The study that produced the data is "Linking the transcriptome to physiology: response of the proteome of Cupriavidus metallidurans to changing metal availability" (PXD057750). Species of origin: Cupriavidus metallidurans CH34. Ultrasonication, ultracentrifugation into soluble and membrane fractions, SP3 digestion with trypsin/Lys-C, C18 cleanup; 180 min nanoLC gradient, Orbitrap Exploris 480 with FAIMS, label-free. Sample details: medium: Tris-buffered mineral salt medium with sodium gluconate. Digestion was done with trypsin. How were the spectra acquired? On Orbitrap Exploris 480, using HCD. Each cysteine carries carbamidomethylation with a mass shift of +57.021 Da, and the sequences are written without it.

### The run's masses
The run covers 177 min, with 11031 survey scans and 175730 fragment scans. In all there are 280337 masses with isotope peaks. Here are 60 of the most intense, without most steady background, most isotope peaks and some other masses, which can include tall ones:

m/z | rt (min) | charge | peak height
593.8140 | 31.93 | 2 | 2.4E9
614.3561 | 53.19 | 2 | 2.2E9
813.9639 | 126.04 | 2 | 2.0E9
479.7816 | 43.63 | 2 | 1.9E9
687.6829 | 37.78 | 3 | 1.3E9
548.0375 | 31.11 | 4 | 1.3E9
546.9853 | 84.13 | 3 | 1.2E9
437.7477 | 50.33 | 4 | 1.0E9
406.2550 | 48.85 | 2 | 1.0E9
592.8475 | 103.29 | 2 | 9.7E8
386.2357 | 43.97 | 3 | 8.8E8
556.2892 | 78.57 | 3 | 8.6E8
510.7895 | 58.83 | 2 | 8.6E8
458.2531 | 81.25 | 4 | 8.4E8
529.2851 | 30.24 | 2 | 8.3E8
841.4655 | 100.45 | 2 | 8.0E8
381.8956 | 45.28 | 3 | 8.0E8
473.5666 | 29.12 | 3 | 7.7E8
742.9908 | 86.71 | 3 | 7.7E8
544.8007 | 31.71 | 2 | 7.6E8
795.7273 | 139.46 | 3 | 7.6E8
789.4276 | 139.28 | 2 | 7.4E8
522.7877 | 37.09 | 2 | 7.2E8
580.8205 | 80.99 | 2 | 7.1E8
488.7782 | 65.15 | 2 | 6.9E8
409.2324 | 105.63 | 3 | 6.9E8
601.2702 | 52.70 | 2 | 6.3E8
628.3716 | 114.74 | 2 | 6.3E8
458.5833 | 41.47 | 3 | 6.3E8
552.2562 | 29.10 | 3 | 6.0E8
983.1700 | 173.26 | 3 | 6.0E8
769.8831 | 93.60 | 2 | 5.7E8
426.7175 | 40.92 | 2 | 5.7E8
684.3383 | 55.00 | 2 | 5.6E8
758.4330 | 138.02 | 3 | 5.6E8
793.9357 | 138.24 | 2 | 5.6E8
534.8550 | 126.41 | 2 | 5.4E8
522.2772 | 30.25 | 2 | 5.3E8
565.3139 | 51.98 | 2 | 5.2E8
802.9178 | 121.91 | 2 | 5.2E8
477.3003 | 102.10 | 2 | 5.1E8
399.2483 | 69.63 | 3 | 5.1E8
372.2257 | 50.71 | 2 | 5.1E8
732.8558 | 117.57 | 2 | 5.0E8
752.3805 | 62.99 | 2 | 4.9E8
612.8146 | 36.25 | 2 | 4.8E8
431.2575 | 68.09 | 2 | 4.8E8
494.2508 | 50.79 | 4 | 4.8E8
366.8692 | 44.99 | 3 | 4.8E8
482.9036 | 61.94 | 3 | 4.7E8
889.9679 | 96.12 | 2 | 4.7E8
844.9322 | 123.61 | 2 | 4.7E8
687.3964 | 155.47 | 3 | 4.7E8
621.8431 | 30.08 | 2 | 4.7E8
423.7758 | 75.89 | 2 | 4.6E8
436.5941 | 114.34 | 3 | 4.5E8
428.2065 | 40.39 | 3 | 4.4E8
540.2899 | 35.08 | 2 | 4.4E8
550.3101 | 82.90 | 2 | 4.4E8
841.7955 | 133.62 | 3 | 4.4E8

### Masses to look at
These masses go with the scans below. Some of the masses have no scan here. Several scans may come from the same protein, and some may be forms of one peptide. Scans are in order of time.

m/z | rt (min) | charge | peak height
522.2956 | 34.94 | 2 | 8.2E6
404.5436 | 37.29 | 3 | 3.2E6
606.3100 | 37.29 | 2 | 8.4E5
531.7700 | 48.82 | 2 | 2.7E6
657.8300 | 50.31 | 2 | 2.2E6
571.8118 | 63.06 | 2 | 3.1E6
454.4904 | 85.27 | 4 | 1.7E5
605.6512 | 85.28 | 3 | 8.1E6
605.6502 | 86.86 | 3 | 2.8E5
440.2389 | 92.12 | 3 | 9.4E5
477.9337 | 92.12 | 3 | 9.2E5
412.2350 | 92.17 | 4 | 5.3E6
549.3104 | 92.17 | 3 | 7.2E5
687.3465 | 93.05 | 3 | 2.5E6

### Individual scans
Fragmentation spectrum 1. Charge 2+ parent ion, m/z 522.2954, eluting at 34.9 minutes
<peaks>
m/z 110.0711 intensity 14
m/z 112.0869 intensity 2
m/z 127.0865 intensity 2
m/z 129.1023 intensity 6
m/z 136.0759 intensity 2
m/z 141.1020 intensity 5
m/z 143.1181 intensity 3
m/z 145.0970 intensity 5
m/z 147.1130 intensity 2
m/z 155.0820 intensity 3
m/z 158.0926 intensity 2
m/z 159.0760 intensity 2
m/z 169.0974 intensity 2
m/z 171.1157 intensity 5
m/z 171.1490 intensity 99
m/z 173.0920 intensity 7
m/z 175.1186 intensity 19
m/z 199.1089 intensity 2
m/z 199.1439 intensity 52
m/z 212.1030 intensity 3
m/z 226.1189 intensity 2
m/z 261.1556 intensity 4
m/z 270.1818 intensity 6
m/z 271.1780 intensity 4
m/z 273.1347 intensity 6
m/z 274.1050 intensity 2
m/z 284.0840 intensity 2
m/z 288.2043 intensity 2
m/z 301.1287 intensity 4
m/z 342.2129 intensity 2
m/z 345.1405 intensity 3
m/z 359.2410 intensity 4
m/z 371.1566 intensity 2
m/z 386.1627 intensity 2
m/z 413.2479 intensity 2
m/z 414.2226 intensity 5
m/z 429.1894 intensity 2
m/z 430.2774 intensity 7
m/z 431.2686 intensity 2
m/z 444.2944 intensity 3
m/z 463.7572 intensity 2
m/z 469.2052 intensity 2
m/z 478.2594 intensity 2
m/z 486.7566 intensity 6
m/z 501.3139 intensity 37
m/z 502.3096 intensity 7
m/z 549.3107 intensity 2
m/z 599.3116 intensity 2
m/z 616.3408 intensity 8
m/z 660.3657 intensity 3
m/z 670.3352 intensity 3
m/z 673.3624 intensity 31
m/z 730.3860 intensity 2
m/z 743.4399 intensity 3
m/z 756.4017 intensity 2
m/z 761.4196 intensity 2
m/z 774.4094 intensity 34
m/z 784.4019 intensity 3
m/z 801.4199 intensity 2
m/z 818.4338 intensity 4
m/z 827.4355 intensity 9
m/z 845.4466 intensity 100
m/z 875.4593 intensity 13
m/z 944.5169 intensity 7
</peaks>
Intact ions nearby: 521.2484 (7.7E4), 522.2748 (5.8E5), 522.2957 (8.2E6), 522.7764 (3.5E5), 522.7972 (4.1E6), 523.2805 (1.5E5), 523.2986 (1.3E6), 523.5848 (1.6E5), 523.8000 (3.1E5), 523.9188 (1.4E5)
Putative peptide: VVATGDAAALR, 0.99
Fragment matches: 112.0869 -> imm(R-NH3); 145.0970 -> internal AT-CO; 155.0820 -> internal AT-H2O; 158.0926 -> y1-NH3; 159.0760 -> internal TG; 171.1490 -> a2; 173.0920 -> internal AT; 175.1186 -> y1; 199.1439 -> b2; 270.1818 -> b3; 271.1780 -> y2-NH3; 274.1050 -> internal TGD; 288.2043 -> y2; 342.2129 -> y3-NH3; 345.1405 -> internal ATGD; 359.2410 -> y3; 413.2479 -> y4-NH3; 414.2226 -> y9-H2O 2+; 430.2774 -> y4; 463.7572 -> y10-H2O 2+; 501.3139 -> y5; 599.3116 -> y6-NH3; 616.3408 -> y6; 673.3624 -> y7; 774.4094 -> y8; 827.4355 -> y9-H2O; 845.4466 -> y9; 944.5169 -> y10

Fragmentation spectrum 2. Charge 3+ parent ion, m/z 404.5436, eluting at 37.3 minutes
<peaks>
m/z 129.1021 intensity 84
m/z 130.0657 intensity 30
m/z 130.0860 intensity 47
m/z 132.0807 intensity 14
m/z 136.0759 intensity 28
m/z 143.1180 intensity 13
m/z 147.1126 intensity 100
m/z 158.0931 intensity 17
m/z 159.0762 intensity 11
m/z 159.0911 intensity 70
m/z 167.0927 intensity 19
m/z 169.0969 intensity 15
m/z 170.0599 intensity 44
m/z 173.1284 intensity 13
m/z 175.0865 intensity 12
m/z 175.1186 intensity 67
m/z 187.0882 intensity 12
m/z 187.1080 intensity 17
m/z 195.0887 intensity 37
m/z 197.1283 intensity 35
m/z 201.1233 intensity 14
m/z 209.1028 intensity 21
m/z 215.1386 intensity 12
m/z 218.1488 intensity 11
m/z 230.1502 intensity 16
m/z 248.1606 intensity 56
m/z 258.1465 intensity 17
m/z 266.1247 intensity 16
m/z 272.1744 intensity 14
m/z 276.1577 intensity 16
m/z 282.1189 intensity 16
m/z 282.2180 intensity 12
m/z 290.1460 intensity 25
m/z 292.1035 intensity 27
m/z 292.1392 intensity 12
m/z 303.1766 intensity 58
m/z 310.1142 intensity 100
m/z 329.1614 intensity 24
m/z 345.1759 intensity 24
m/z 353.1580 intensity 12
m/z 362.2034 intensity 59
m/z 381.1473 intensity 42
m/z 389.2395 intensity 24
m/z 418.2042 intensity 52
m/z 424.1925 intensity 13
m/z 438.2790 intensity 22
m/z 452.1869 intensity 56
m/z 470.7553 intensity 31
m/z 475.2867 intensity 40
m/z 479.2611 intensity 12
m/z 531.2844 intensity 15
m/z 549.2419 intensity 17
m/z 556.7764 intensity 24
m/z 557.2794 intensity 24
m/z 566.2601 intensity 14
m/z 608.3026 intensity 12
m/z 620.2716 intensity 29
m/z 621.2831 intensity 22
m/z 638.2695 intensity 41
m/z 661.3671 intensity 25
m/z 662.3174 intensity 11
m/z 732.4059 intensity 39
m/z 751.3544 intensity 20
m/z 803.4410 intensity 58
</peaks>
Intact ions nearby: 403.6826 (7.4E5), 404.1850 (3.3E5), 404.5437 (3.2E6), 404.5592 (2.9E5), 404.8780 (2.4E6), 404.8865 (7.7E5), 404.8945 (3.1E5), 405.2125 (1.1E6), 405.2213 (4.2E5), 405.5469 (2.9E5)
Putative peptide: VDGHAAWLNTK, 0.99
Fragment matches: 129.1021 -> y1-H2O; 130.0860 -> y1-NH3; 147.1126 -> y1; 159.0911 -> imm(W); 187.1080 -> a2; 230.1502 -> y2-H2O; 248.1606 -> y2; 266.1247 -> internal GHA; 310.1142 -> internal DGH; 329.1614 -> internal AAW; 345.1759 -> y3-NH3; 362.2034 -> y3; 470.7553 -> y8 2+; 475.2867 -> y4; 556.7764 -> y10 2+; 557.2794 -> y10 2+ isotope; 661.3671 -> y5; 732.4059 -> y6; 803.4410 -> y7

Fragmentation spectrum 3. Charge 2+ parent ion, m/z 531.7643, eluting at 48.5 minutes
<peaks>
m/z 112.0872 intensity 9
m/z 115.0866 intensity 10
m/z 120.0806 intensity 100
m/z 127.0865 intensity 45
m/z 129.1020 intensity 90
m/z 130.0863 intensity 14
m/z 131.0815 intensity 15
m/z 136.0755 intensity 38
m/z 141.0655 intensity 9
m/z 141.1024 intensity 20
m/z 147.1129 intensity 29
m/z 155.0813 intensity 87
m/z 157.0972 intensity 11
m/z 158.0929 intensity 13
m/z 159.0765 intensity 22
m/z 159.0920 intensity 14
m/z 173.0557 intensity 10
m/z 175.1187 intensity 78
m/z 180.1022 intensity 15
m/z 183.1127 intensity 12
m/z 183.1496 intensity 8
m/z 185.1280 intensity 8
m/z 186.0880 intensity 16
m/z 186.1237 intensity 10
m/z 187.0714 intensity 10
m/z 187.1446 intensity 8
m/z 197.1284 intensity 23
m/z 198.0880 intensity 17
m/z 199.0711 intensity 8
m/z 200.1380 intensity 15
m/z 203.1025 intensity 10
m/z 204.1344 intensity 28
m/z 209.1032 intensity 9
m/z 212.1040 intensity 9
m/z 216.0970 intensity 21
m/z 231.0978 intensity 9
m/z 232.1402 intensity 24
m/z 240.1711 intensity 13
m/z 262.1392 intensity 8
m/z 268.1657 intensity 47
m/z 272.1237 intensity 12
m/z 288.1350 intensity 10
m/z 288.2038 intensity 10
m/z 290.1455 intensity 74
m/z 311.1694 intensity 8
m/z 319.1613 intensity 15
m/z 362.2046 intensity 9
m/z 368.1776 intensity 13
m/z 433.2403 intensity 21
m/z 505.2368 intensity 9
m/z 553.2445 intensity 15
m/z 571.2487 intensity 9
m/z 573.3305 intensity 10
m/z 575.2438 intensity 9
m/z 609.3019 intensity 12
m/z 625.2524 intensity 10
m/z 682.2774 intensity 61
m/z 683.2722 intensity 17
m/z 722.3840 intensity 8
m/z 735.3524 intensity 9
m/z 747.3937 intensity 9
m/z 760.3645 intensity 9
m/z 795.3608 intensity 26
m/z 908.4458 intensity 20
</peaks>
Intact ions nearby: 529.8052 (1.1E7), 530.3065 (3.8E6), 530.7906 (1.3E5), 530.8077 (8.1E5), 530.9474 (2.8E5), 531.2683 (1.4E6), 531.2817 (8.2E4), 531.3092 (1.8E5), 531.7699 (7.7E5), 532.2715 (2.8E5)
Putative peptide: GPLIGYGN(+0.98)DR, 0.99
Fragment matches: 112.0872 -> imm(R-NH3); 127.0865 -> a2; 136.0755 -> imm(Y); 155.0813 -> b2; 158.0929 -> y1-NH3; 175.1187 -> y1; 240.1711 -> a3; 268.1657 -> b3; 290.1455 -> y2; 625.2524 -> y5; 682.2774 -> y6; 795.3608 -> y7; 908.4458 -> y8

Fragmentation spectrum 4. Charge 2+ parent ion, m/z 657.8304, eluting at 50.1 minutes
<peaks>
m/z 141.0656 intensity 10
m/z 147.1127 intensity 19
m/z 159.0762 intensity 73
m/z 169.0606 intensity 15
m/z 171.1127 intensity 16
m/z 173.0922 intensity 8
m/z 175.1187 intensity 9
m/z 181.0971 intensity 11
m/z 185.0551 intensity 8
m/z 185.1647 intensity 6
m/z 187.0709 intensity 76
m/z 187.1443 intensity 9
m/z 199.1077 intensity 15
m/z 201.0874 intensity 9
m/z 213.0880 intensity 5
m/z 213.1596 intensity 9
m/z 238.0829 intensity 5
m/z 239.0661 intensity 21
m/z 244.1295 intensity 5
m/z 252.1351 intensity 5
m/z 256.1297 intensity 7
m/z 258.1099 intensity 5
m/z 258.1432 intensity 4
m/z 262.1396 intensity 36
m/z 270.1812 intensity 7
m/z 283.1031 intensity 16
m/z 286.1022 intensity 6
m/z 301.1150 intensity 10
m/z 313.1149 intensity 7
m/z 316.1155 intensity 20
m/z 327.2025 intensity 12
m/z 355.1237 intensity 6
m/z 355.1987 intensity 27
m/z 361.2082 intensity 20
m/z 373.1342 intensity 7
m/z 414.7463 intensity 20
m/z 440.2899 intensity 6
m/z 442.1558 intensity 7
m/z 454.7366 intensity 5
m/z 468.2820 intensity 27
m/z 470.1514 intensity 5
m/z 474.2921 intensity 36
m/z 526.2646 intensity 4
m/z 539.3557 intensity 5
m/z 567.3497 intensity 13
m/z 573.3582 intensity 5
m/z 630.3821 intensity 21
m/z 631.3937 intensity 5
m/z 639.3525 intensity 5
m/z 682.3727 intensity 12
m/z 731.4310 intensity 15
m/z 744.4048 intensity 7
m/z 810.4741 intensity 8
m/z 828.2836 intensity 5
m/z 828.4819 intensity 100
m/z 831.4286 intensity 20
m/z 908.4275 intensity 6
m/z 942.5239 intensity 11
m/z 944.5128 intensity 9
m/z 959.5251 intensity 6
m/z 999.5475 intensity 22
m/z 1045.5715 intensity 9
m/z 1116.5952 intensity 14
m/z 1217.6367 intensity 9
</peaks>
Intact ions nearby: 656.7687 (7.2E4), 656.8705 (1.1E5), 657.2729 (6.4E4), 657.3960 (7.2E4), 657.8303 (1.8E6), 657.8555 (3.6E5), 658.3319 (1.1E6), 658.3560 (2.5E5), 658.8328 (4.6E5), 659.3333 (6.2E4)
Putative peptide: DAEGNPTGVLVDK, 0.99
Fragment matches: 147.1127 -> y1; 159.0762 -> a2; 169.0606 -> b2-H2O; 171.1127 -> internal PT-CO; 173.0922 -> internal AE-CO; 181.0971 -> internal PT-H2O; 185.1647 -> internal VL-CO; 187.0709 -> b2; 199.1077 -> internal PT; 201.0874 -> internal AE; 213.1596 -> internal VL; 244.1295 -> y2-H2O; 256.1297 -> internal PTG; 258.1099 -> internal AEG; 258.1432 -> internal TGV; 262.1396 -> y2; 270.1812 -> internal GVL; 283.1031 -> internal EGN-H2O; 301.1150 -> internal EGN; 316.1155 -> b3; 355.1237 -> b4-H2O; 355.1987 -> internal PTGV; 361.2082 -> y3; 373.1342 -> b4; 414.7463 -> y8 2+; 468.2820 -> internal PTGVL; 470.1514 -> b5-NH3; 474.2921 -> y4; 567.3497 -> internal PTGVLV; 573.3582 -> y5; 630.3821 -> y6; 731.4310 -> y7; 810.4741 -> y8-H2O; 828.4819 -> y8; 942.5239 -> y9; 999.5475 -> y10

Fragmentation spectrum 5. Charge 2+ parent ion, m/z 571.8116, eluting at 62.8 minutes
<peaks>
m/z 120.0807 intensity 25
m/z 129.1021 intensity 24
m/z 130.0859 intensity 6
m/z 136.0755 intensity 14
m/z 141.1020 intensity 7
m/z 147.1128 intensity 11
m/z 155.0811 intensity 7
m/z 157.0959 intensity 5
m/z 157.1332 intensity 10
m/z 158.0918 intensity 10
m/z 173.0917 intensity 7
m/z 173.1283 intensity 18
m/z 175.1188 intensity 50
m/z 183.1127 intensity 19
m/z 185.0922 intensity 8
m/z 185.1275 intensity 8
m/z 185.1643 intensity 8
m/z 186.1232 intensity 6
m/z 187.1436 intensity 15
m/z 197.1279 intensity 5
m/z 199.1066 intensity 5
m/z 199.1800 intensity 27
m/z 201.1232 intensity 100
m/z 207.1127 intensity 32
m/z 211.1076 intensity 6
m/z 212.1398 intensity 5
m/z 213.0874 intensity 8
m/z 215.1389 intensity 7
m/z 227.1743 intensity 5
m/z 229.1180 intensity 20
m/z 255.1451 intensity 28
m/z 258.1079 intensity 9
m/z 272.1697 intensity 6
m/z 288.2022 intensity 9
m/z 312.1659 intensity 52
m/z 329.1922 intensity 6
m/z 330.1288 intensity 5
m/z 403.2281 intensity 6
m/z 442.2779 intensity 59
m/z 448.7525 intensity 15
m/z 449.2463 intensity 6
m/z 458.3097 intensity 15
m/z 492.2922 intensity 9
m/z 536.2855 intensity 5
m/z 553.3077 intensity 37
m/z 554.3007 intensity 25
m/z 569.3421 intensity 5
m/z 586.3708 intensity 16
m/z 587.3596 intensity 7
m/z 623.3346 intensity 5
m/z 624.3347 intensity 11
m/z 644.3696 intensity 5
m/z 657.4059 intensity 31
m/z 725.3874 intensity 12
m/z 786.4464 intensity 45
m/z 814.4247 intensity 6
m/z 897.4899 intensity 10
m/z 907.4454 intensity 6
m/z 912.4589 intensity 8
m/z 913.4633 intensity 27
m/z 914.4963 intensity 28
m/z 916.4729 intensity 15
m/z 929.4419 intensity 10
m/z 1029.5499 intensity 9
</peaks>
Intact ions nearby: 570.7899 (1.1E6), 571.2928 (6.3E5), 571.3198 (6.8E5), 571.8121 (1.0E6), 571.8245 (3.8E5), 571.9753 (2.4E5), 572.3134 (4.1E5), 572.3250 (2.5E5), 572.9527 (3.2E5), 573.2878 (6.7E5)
Putative peptide: DLQEAQGLIR, 0.99
Fragment matches: 158.0918 -> y1-NH3; 175.1188 -> y1; 201.1232 -> a2; 211.1076 -> b2-H2O; 229.1180 -> b2; 288.2022 -> y2; 448.7525 -> y8-H2O 2+; 449.2463 -> y8-NH3 2+; 458.3097 -> y4; 569.3421 -> y5-NH3; 586.3708 -> y5; 657.4059 -> y6; 786.4464 -> y7; 897.4899 -> y8-NH3; 914.4963 -> y8

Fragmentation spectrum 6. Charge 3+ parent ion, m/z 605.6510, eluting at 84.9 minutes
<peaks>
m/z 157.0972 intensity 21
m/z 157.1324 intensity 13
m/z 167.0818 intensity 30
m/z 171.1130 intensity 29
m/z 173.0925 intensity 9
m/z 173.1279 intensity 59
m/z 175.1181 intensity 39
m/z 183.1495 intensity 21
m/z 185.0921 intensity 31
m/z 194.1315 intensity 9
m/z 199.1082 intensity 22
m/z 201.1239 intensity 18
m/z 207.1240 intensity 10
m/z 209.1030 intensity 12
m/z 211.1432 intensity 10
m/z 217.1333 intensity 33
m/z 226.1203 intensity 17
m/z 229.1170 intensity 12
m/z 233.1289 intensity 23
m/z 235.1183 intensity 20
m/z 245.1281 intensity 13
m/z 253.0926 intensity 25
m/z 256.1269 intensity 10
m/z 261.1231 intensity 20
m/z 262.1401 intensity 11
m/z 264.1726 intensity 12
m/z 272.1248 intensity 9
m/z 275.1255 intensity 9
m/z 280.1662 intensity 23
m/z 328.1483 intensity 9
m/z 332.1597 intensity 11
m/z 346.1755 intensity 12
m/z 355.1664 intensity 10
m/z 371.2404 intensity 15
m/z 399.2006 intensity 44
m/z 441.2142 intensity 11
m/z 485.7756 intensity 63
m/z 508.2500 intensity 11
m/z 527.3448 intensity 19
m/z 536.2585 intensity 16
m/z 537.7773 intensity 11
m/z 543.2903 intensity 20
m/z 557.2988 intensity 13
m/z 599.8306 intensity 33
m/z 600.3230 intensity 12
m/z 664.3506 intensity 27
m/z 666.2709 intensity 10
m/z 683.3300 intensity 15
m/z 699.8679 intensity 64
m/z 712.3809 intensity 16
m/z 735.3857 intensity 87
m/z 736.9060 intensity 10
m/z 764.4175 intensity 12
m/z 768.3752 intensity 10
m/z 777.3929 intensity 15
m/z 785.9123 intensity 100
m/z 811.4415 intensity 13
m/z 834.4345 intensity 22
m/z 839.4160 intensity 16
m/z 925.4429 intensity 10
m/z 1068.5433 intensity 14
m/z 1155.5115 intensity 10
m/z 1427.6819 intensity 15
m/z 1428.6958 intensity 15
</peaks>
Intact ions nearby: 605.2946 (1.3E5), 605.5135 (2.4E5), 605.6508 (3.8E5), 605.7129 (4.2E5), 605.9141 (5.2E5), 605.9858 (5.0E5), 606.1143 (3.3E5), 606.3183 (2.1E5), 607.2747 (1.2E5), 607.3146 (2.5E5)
Putative peptide: FPTAAELDAAVSDRPVR, 0.99
Fragment matches: 171.1130 -> internal AV; 173.0925 -> internal TA; 175.1181 -> y1; 199.1082 -> internal PT; 201.1239 -> internal LD-CO; 217.1333 -> a2; 229.1170 -> internal LD; 245.1281 -> b2; 264.1726 -> y4 2+; 272.1248 -> internal AAE; 346.1755 -> b3; 371.2404 -> y3; 399.2006 -> b4-H2O; 485.7756 -> y9 2+; 527.3448 -> y4; 543.2903 -> y10 2+; 599.8306 -> y11 2+; 664.3506 -> y12 2+; 699.8679 -> y13 2+; 712.3809 -> y6-NH3; 735.3857 -> y14 2+; 777.3929 -> y15-NH3 2+; 785.9123 -> y15 2+; 811.4415 -> y7-NH3; 834.4345 -> y16 2+; 1068.5433 -> b11-H2O; 1427.6819 -> b14-NH3; 1428.6958 -> b14-NH3 isotope

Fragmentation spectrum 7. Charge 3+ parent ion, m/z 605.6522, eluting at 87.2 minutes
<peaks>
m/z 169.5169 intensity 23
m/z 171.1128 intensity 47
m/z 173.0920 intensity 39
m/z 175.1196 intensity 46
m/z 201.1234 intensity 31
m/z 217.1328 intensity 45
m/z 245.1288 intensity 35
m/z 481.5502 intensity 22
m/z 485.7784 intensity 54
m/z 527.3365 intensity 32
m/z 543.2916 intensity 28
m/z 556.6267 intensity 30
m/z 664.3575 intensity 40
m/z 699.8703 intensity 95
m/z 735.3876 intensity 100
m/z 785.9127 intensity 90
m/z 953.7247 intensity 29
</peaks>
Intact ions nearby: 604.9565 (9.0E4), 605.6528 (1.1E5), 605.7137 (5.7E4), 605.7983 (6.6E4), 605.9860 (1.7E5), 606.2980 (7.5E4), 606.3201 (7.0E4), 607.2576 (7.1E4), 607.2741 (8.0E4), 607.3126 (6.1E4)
The same precursor as scan 6, but 2 min later. The peaks in common include that scan's y1, y4, y9 2+, y10 2+, y12 2+, y13 2+, y14 2+ and y15 2+.
Putative peptide: FPTAAELDAAVSDRPVR, 0.99
Fragment matches: 171.1128 -> internal AV; 173.0920 -> internal TA; 175.1196 -> y1; 217.1328 -> a2; 245.1288 -> b2; 485.7784 -> y9 2+; 527.3365 -> y4; 543.2916 -> y10 2+; 556.6267 -> y16 3+; 664.3575 -> y12 2+; 699.8703 -> y13 2+; 735.3876 -> y14 2+; 785.9127 -> y15 2+

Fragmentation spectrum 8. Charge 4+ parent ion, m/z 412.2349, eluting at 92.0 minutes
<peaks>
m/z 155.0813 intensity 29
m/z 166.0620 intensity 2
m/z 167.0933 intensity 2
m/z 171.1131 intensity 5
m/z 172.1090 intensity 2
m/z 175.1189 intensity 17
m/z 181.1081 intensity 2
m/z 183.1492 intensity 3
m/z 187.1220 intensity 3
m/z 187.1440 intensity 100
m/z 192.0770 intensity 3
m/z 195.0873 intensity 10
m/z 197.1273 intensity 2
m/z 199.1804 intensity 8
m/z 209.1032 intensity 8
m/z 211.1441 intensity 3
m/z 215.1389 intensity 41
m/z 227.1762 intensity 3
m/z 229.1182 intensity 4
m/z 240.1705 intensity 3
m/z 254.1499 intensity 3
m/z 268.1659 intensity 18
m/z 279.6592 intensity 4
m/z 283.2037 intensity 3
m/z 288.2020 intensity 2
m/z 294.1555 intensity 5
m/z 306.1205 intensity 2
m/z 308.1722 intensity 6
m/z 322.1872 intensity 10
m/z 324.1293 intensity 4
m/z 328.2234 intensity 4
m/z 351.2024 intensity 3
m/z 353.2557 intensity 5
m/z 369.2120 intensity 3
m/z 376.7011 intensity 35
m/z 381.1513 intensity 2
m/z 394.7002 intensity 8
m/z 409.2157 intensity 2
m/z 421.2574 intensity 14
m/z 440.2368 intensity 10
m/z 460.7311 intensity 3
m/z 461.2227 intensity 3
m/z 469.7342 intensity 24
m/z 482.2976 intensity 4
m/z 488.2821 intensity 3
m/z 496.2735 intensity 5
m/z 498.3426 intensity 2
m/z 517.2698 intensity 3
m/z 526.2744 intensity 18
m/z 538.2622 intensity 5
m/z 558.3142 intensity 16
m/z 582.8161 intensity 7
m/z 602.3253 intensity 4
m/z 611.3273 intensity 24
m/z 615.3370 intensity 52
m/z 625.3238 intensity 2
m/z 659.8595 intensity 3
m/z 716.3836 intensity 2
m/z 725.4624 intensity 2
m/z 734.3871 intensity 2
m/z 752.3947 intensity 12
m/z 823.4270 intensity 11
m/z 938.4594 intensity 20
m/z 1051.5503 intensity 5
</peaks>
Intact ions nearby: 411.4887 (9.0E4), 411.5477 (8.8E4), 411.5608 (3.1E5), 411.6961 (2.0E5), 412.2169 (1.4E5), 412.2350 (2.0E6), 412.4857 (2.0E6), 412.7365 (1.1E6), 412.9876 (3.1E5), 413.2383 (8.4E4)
Putative peptide: TLLPGLIDAHGHVFR, 0.99
Fragment matches: 155.0813 -> internal PG; 167.0933 -> internal HG-CO; 171.1131 -> internal GL; 175.1189 -> y1; 181.1081 -> internal AH-CO; 183.1492 -> internal LP-CO; 187.1440 -> a2; 195.0873 -> internal HG; 197.1273 -> b2-H2O; 199.1804 -> internal LL-CO; 209.1032 -> internal AH; 211.1441 -> internal LP; 215.1389 -> b2; 227.1762 -> internal LL; 229.1182 -> internal ID; 268.1659 -> internal LPG; 279.6592 -> y4 2+; 294.1555 -> internal GHV; 308.1722 -> y5 2+; 322.1872 -> y2; 324.1293 -> internal DAH; 328.2234 -> b3; 376.7011 -> y6 2+; 381.1513 -> internal DAHG; 421.2574 -> y3; 440.2368 -> y12 3+; 460.7311 -> y8-H2O 2+; 461.2227 -> y8-NH3 2+; 469.7342 -> y8 2+; 482.2976 -> b5; 496.2735 -> internal PGLID; 517.2698 -> y9-H2O 2+; 526.2744 -> y9 2+; 558.3142 -> y4; 582.8161 -> y10 2+; 602.3253 -> y11-H2O 2+; 611.3273 -> y11 2+; 615.3370 -> y5; 659.8595 -> y12 2+; 752.3947 -> y6; 823.4270 -> y7; 938.4594 -> y8; 1051.5503 -> y9

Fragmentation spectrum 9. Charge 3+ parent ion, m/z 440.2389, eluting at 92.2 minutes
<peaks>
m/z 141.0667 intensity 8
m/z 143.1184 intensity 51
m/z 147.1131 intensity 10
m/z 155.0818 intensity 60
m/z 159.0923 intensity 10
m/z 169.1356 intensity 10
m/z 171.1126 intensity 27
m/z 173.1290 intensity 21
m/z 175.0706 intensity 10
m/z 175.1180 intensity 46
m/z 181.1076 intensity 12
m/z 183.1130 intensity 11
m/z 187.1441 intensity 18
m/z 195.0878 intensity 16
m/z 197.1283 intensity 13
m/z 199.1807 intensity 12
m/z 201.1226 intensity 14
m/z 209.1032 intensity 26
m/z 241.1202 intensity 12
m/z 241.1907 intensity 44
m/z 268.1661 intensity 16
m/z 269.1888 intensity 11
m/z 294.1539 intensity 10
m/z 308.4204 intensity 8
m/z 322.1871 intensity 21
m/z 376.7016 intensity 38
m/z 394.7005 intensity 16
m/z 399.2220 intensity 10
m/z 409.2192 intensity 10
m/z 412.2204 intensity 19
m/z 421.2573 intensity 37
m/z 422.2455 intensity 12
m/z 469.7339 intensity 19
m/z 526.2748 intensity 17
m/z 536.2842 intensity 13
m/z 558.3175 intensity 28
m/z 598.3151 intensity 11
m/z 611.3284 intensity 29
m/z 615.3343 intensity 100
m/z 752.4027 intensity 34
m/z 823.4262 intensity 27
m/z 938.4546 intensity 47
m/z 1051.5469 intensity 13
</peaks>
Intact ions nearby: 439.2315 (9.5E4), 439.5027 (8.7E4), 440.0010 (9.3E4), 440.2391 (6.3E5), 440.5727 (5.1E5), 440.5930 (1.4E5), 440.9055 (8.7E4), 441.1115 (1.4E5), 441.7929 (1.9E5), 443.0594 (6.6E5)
Against scan 8, the neutral mass is about 327.22 Da lighter. Recurring here: scan 8's y6, y6 2+, y7, y8, y8 2+, y9, y9 2+ and y11 2+. Shifted by that mass: scan 8's b5 to 155.0818 (b2 here).
Putative peptide: PGLIDAHGHVFR, 0.99
Fragment matches: 143.1184 -> internal GL-CO; 155.0818 -> b2; 171.1126 -> internal GL; 175.1180 -> y1; 181.1076 -> internal AH-CO; 195.0878 -> internal HG; 209.1032 -> internal AH; 268.1661 -> b3; 294.1539 -> internal GHV; 322.1871 -> y2; 376.7016 -> y6 2+; 399.2220 -> internal GLID; 412.2204 -> y7 2+; 421.2573 -> y3; 469.7339 -> y8 2+; 526.2748 -> y9 2+; 558.3175 -> y4; 598.3151 -> y5-NH3; 611.3284 -> y11 2+; 615.3343 -> y5; 752.4027 -> y6; 823.4262 -> y7; 938.4546 -> y8; 1051.5469 -> y9

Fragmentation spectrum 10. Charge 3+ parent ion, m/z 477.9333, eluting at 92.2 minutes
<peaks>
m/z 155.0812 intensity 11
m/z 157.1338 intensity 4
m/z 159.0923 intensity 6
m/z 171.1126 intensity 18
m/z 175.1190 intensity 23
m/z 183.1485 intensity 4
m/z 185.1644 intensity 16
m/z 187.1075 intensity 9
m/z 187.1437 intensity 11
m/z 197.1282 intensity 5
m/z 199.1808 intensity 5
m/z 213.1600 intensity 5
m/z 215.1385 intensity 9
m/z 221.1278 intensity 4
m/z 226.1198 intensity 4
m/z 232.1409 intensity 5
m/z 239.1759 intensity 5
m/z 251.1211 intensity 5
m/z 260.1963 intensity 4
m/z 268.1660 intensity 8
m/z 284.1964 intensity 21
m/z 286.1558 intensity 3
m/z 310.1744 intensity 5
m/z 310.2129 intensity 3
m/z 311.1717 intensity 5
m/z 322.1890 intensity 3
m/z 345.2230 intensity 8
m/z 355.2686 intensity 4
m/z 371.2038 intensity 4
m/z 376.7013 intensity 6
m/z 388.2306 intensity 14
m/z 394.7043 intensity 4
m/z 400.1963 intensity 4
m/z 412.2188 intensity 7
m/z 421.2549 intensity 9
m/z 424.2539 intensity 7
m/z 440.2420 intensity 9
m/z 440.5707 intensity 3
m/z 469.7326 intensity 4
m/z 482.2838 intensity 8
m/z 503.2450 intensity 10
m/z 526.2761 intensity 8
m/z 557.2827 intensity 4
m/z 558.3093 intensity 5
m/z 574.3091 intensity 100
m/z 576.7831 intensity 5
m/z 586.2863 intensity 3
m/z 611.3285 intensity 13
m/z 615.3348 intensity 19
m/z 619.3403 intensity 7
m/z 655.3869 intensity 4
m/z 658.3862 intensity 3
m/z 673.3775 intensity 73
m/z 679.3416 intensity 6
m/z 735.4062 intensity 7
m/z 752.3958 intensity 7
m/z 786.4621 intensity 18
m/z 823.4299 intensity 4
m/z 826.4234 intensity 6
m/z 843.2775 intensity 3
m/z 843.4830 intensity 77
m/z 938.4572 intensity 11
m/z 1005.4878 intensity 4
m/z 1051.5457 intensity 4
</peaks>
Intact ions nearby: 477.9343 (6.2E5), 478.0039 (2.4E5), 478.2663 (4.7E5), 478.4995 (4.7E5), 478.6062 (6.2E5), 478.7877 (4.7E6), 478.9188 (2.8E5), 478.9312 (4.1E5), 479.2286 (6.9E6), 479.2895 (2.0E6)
Against scan 9, the neutral mass is about 113.08 Da heavier. The two peak together, so the shorter may have broken off the longer in the ion source. Recurring here: that scan's y6 2+, y7, y7 2+, y8, y8 2+, y9, y9 2+ and y11 2+. Shifted by that mass: scan 9's b2 to 268.1660 (b3 here).
Putative peptide: LPGLIDAHGHVFR, 0.99
Fragment matches: 175.1190 -> y1; 183.1485 -> a2; 268.1660 -> b3; 284.1964 -> internal GLI; 322.1890 -> y2; 376.7013 -> y6 2+; 412.2188 -> y7 2+; 421.2549 -> y3; 440.2420 -> y12 3+; 469.7326 -> y8 2+; 526.2761 -> y9 2+; 558.3093 -> y4; 574.3091 -> y10-NH3 2+; 611.3285 -> y11 2+; 615.3348 -> y5; 752.3958 -> y6; 823.4299 -> y7; 938.4572 -> y8; 1051.5457 -> y9

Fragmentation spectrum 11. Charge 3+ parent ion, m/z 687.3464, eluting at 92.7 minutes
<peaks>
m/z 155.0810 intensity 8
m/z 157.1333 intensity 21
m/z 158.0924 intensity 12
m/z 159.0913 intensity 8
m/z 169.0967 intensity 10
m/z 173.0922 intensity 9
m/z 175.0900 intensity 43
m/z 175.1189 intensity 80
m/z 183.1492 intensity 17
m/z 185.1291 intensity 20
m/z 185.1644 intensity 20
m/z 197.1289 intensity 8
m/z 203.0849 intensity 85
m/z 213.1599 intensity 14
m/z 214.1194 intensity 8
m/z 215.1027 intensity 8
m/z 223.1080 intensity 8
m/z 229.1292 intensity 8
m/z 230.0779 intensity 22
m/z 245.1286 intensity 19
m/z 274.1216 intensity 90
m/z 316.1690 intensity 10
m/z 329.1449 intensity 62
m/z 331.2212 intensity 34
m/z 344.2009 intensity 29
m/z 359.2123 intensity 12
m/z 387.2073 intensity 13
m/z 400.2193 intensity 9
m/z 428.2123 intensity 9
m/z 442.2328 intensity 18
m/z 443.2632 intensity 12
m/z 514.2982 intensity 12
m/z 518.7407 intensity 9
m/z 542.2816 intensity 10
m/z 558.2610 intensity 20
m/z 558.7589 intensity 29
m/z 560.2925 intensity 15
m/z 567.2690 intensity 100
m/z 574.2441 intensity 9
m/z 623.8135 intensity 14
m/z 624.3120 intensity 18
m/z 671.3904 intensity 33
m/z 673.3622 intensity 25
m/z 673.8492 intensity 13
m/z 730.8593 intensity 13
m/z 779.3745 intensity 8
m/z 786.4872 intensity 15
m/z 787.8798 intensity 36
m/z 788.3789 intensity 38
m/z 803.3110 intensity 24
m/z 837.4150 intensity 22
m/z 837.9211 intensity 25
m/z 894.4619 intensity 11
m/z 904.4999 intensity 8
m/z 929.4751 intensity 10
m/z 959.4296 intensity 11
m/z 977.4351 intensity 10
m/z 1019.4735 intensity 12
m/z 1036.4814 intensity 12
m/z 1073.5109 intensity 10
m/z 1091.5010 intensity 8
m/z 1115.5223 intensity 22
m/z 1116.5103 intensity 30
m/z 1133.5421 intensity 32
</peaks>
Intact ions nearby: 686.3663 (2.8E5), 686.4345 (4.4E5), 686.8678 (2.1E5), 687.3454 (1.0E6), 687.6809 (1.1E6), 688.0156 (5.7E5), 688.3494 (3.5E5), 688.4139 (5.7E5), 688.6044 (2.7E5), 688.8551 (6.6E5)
Putative peptide: AMALVNDVIPPYTDNDRR, 0.99
Fragment matches: 157.1333 -> internal AL-CO; 158.0924 -> y1-NH3; 175.0900 -> a2; 175.1189 -> y1; 185.1291 -> internal AL; 185.1644 -> internal LV-CO; 203.0849 -> b2; 213.1599 -> internal LV; 214.1194 -> internal VN; 215.1027 -> internal DV; 230.0779 -> internal ND; 274.1216 -> b3; 316.1690 -> internal MAL; 329.1449 -> internal VND; 331.2212 -> y2; 359.2123 -> a4; 387.2073 -> b4; 428.2123 -> internal VNDV; 442.2328 -> internal LVND; 518.7407 -> y8 2+; 542.2816 -> y4-H2O; 558.2610 -> y9-H2O 2+; 558.7589 -> y9-NH3 2+; 560.2925 -> y4; 567.2690 -> y9 2+; 623.8135 -> y10 2+; 624.3120 -> y10 2+ isotope; 730.8593 -> y12 2+; 779.3745 -> y13-NH3 2+; 787.8798 -> y13 2+; 788.3789 -> y13 2+ isotope; 837.4150 -> y14 2+; 837.9211 -> y14 2+ isotope; 929.4751 -> y16 2+; 1036.4814 -> y8; 1115.5223 -> y9-H2O; 1116.5103 -> y9-NH3; 1133.5421 -> y9

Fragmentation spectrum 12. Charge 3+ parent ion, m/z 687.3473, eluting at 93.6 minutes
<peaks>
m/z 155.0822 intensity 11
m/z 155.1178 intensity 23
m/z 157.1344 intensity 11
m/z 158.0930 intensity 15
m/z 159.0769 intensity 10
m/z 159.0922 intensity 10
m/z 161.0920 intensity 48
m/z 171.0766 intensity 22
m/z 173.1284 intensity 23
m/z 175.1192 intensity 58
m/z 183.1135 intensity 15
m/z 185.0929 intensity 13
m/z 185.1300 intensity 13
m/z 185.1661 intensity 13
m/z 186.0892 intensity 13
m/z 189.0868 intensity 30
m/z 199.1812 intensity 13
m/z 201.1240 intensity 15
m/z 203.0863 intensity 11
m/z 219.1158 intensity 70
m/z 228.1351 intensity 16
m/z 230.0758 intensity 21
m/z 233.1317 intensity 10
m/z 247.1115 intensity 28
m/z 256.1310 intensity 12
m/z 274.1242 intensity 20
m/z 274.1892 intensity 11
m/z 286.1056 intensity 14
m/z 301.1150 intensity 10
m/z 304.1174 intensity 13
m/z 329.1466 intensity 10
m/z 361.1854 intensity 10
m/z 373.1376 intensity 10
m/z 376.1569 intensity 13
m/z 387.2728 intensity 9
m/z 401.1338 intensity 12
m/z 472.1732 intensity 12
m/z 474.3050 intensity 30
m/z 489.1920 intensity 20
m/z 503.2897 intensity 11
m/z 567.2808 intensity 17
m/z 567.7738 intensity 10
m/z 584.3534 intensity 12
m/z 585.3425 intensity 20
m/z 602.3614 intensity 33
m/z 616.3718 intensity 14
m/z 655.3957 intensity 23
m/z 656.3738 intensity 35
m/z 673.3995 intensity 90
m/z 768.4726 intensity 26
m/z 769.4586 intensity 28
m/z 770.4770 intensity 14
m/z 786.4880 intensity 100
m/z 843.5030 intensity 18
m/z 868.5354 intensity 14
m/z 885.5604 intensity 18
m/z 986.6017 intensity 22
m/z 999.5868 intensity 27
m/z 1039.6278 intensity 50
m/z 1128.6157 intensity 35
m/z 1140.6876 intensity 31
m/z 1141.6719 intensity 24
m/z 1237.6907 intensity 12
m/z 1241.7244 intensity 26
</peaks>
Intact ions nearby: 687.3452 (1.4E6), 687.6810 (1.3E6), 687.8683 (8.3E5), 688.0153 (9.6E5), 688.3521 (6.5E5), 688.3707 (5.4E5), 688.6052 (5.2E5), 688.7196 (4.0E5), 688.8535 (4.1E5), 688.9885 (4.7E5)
Same precursor as scan 11. Recurring here: that scan's b2, b3, y1 and y9 2+.
Putative peptide: AMALVNDVIPPYTDNDRR, 0.60; something unlisted, 0.40
Fragment matches: 158.0930 -> y1-NH3; 175.1192 -> y1; 203.0863 -> b2; 274.1242 -> b3; 567.2808 -> y9 2+

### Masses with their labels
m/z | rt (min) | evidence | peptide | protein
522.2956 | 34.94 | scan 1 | VVATGDAAALR | Metal-dependent amidohydrolase with the TIM-barrel fold (Q1LEB1)
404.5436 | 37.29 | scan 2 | VDGHAAWLNTK | Metal-dependent amidohydrolase with the TIM-barrel fold (Q1LEB1)
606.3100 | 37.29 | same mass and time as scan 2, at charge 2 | VDGHAAWLNTK | Metal-dependent amidohydrolase with the TIM-barrel fold (Q1LEB1)
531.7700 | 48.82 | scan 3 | GPLIGYGN(+0.98)DR | Metal-dependent amidohydrolase with the TIM-barrel fold (Q1LEB1)
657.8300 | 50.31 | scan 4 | DAEGNPTGVLVDK | Metal-dependent amidohydrolase with the TIM-barrel fold (Q1LEB1)
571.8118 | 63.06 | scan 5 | DLQEAQGLIR | Metal-dependent amidohydrolase with the TIM-barrel fold (Q1LEB1)
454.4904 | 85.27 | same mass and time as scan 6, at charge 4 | FPTAAELDAAVSDRPVR | Metal-dependent amidohydrolase with the TIM-barrel fold (Q1LEB1)
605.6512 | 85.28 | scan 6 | FPTAAELDAAVSDRPVR | Metal-dependent amidohydrolase with the TIM-barrel fold (Q1LEB1)
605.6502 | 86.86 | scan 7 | FPTAAELDAAVSDRPVR | Metal-dependent amidohydrolase with the TIM-barrel fold (Q1LEB1)
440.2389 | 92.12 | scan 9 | PGLIDAHGHVFR | Metal-dependent amidohydrolase with the TIM-barrel fold (Q1LEB1)
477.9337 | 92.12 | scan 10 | LPGLIDAHGHVFR | Metal-dependent amidohydrolase with the TIM-barrel fold (Q1LEB1)
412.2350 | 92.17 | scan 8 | TLLPGLIDAHGHVFR | Metal-dependent amidohydrolase with the TIM-barrel fold (Q1LEB1)
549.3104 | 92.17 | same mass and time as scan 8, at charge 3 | TLLPGLIDAHGHVFR | Metal-dependent amidohydrolase with the TIM-barrel fold (Q1LEB1)
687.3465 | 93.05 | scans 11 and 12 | AMALVNDVIPPYTDNDRR | Metal-dependent amidohydrolase with the TIM-barrel fold (Q1LEB1)

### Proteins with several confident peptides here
- Scans 1, 2, 3, 4, 5, 6, 7, 8, 9, 10 and 11: 10 peptides of Metal-dependent amidohydrolase with the TIM-barrel fold (Rmet_4653, Q1LEB1). These scans cover residues 54-64, 79-93, 108-117, 144-160, 164-174, 196-226 and 288-297 of its 560 residues. Scan 12 may belong here too.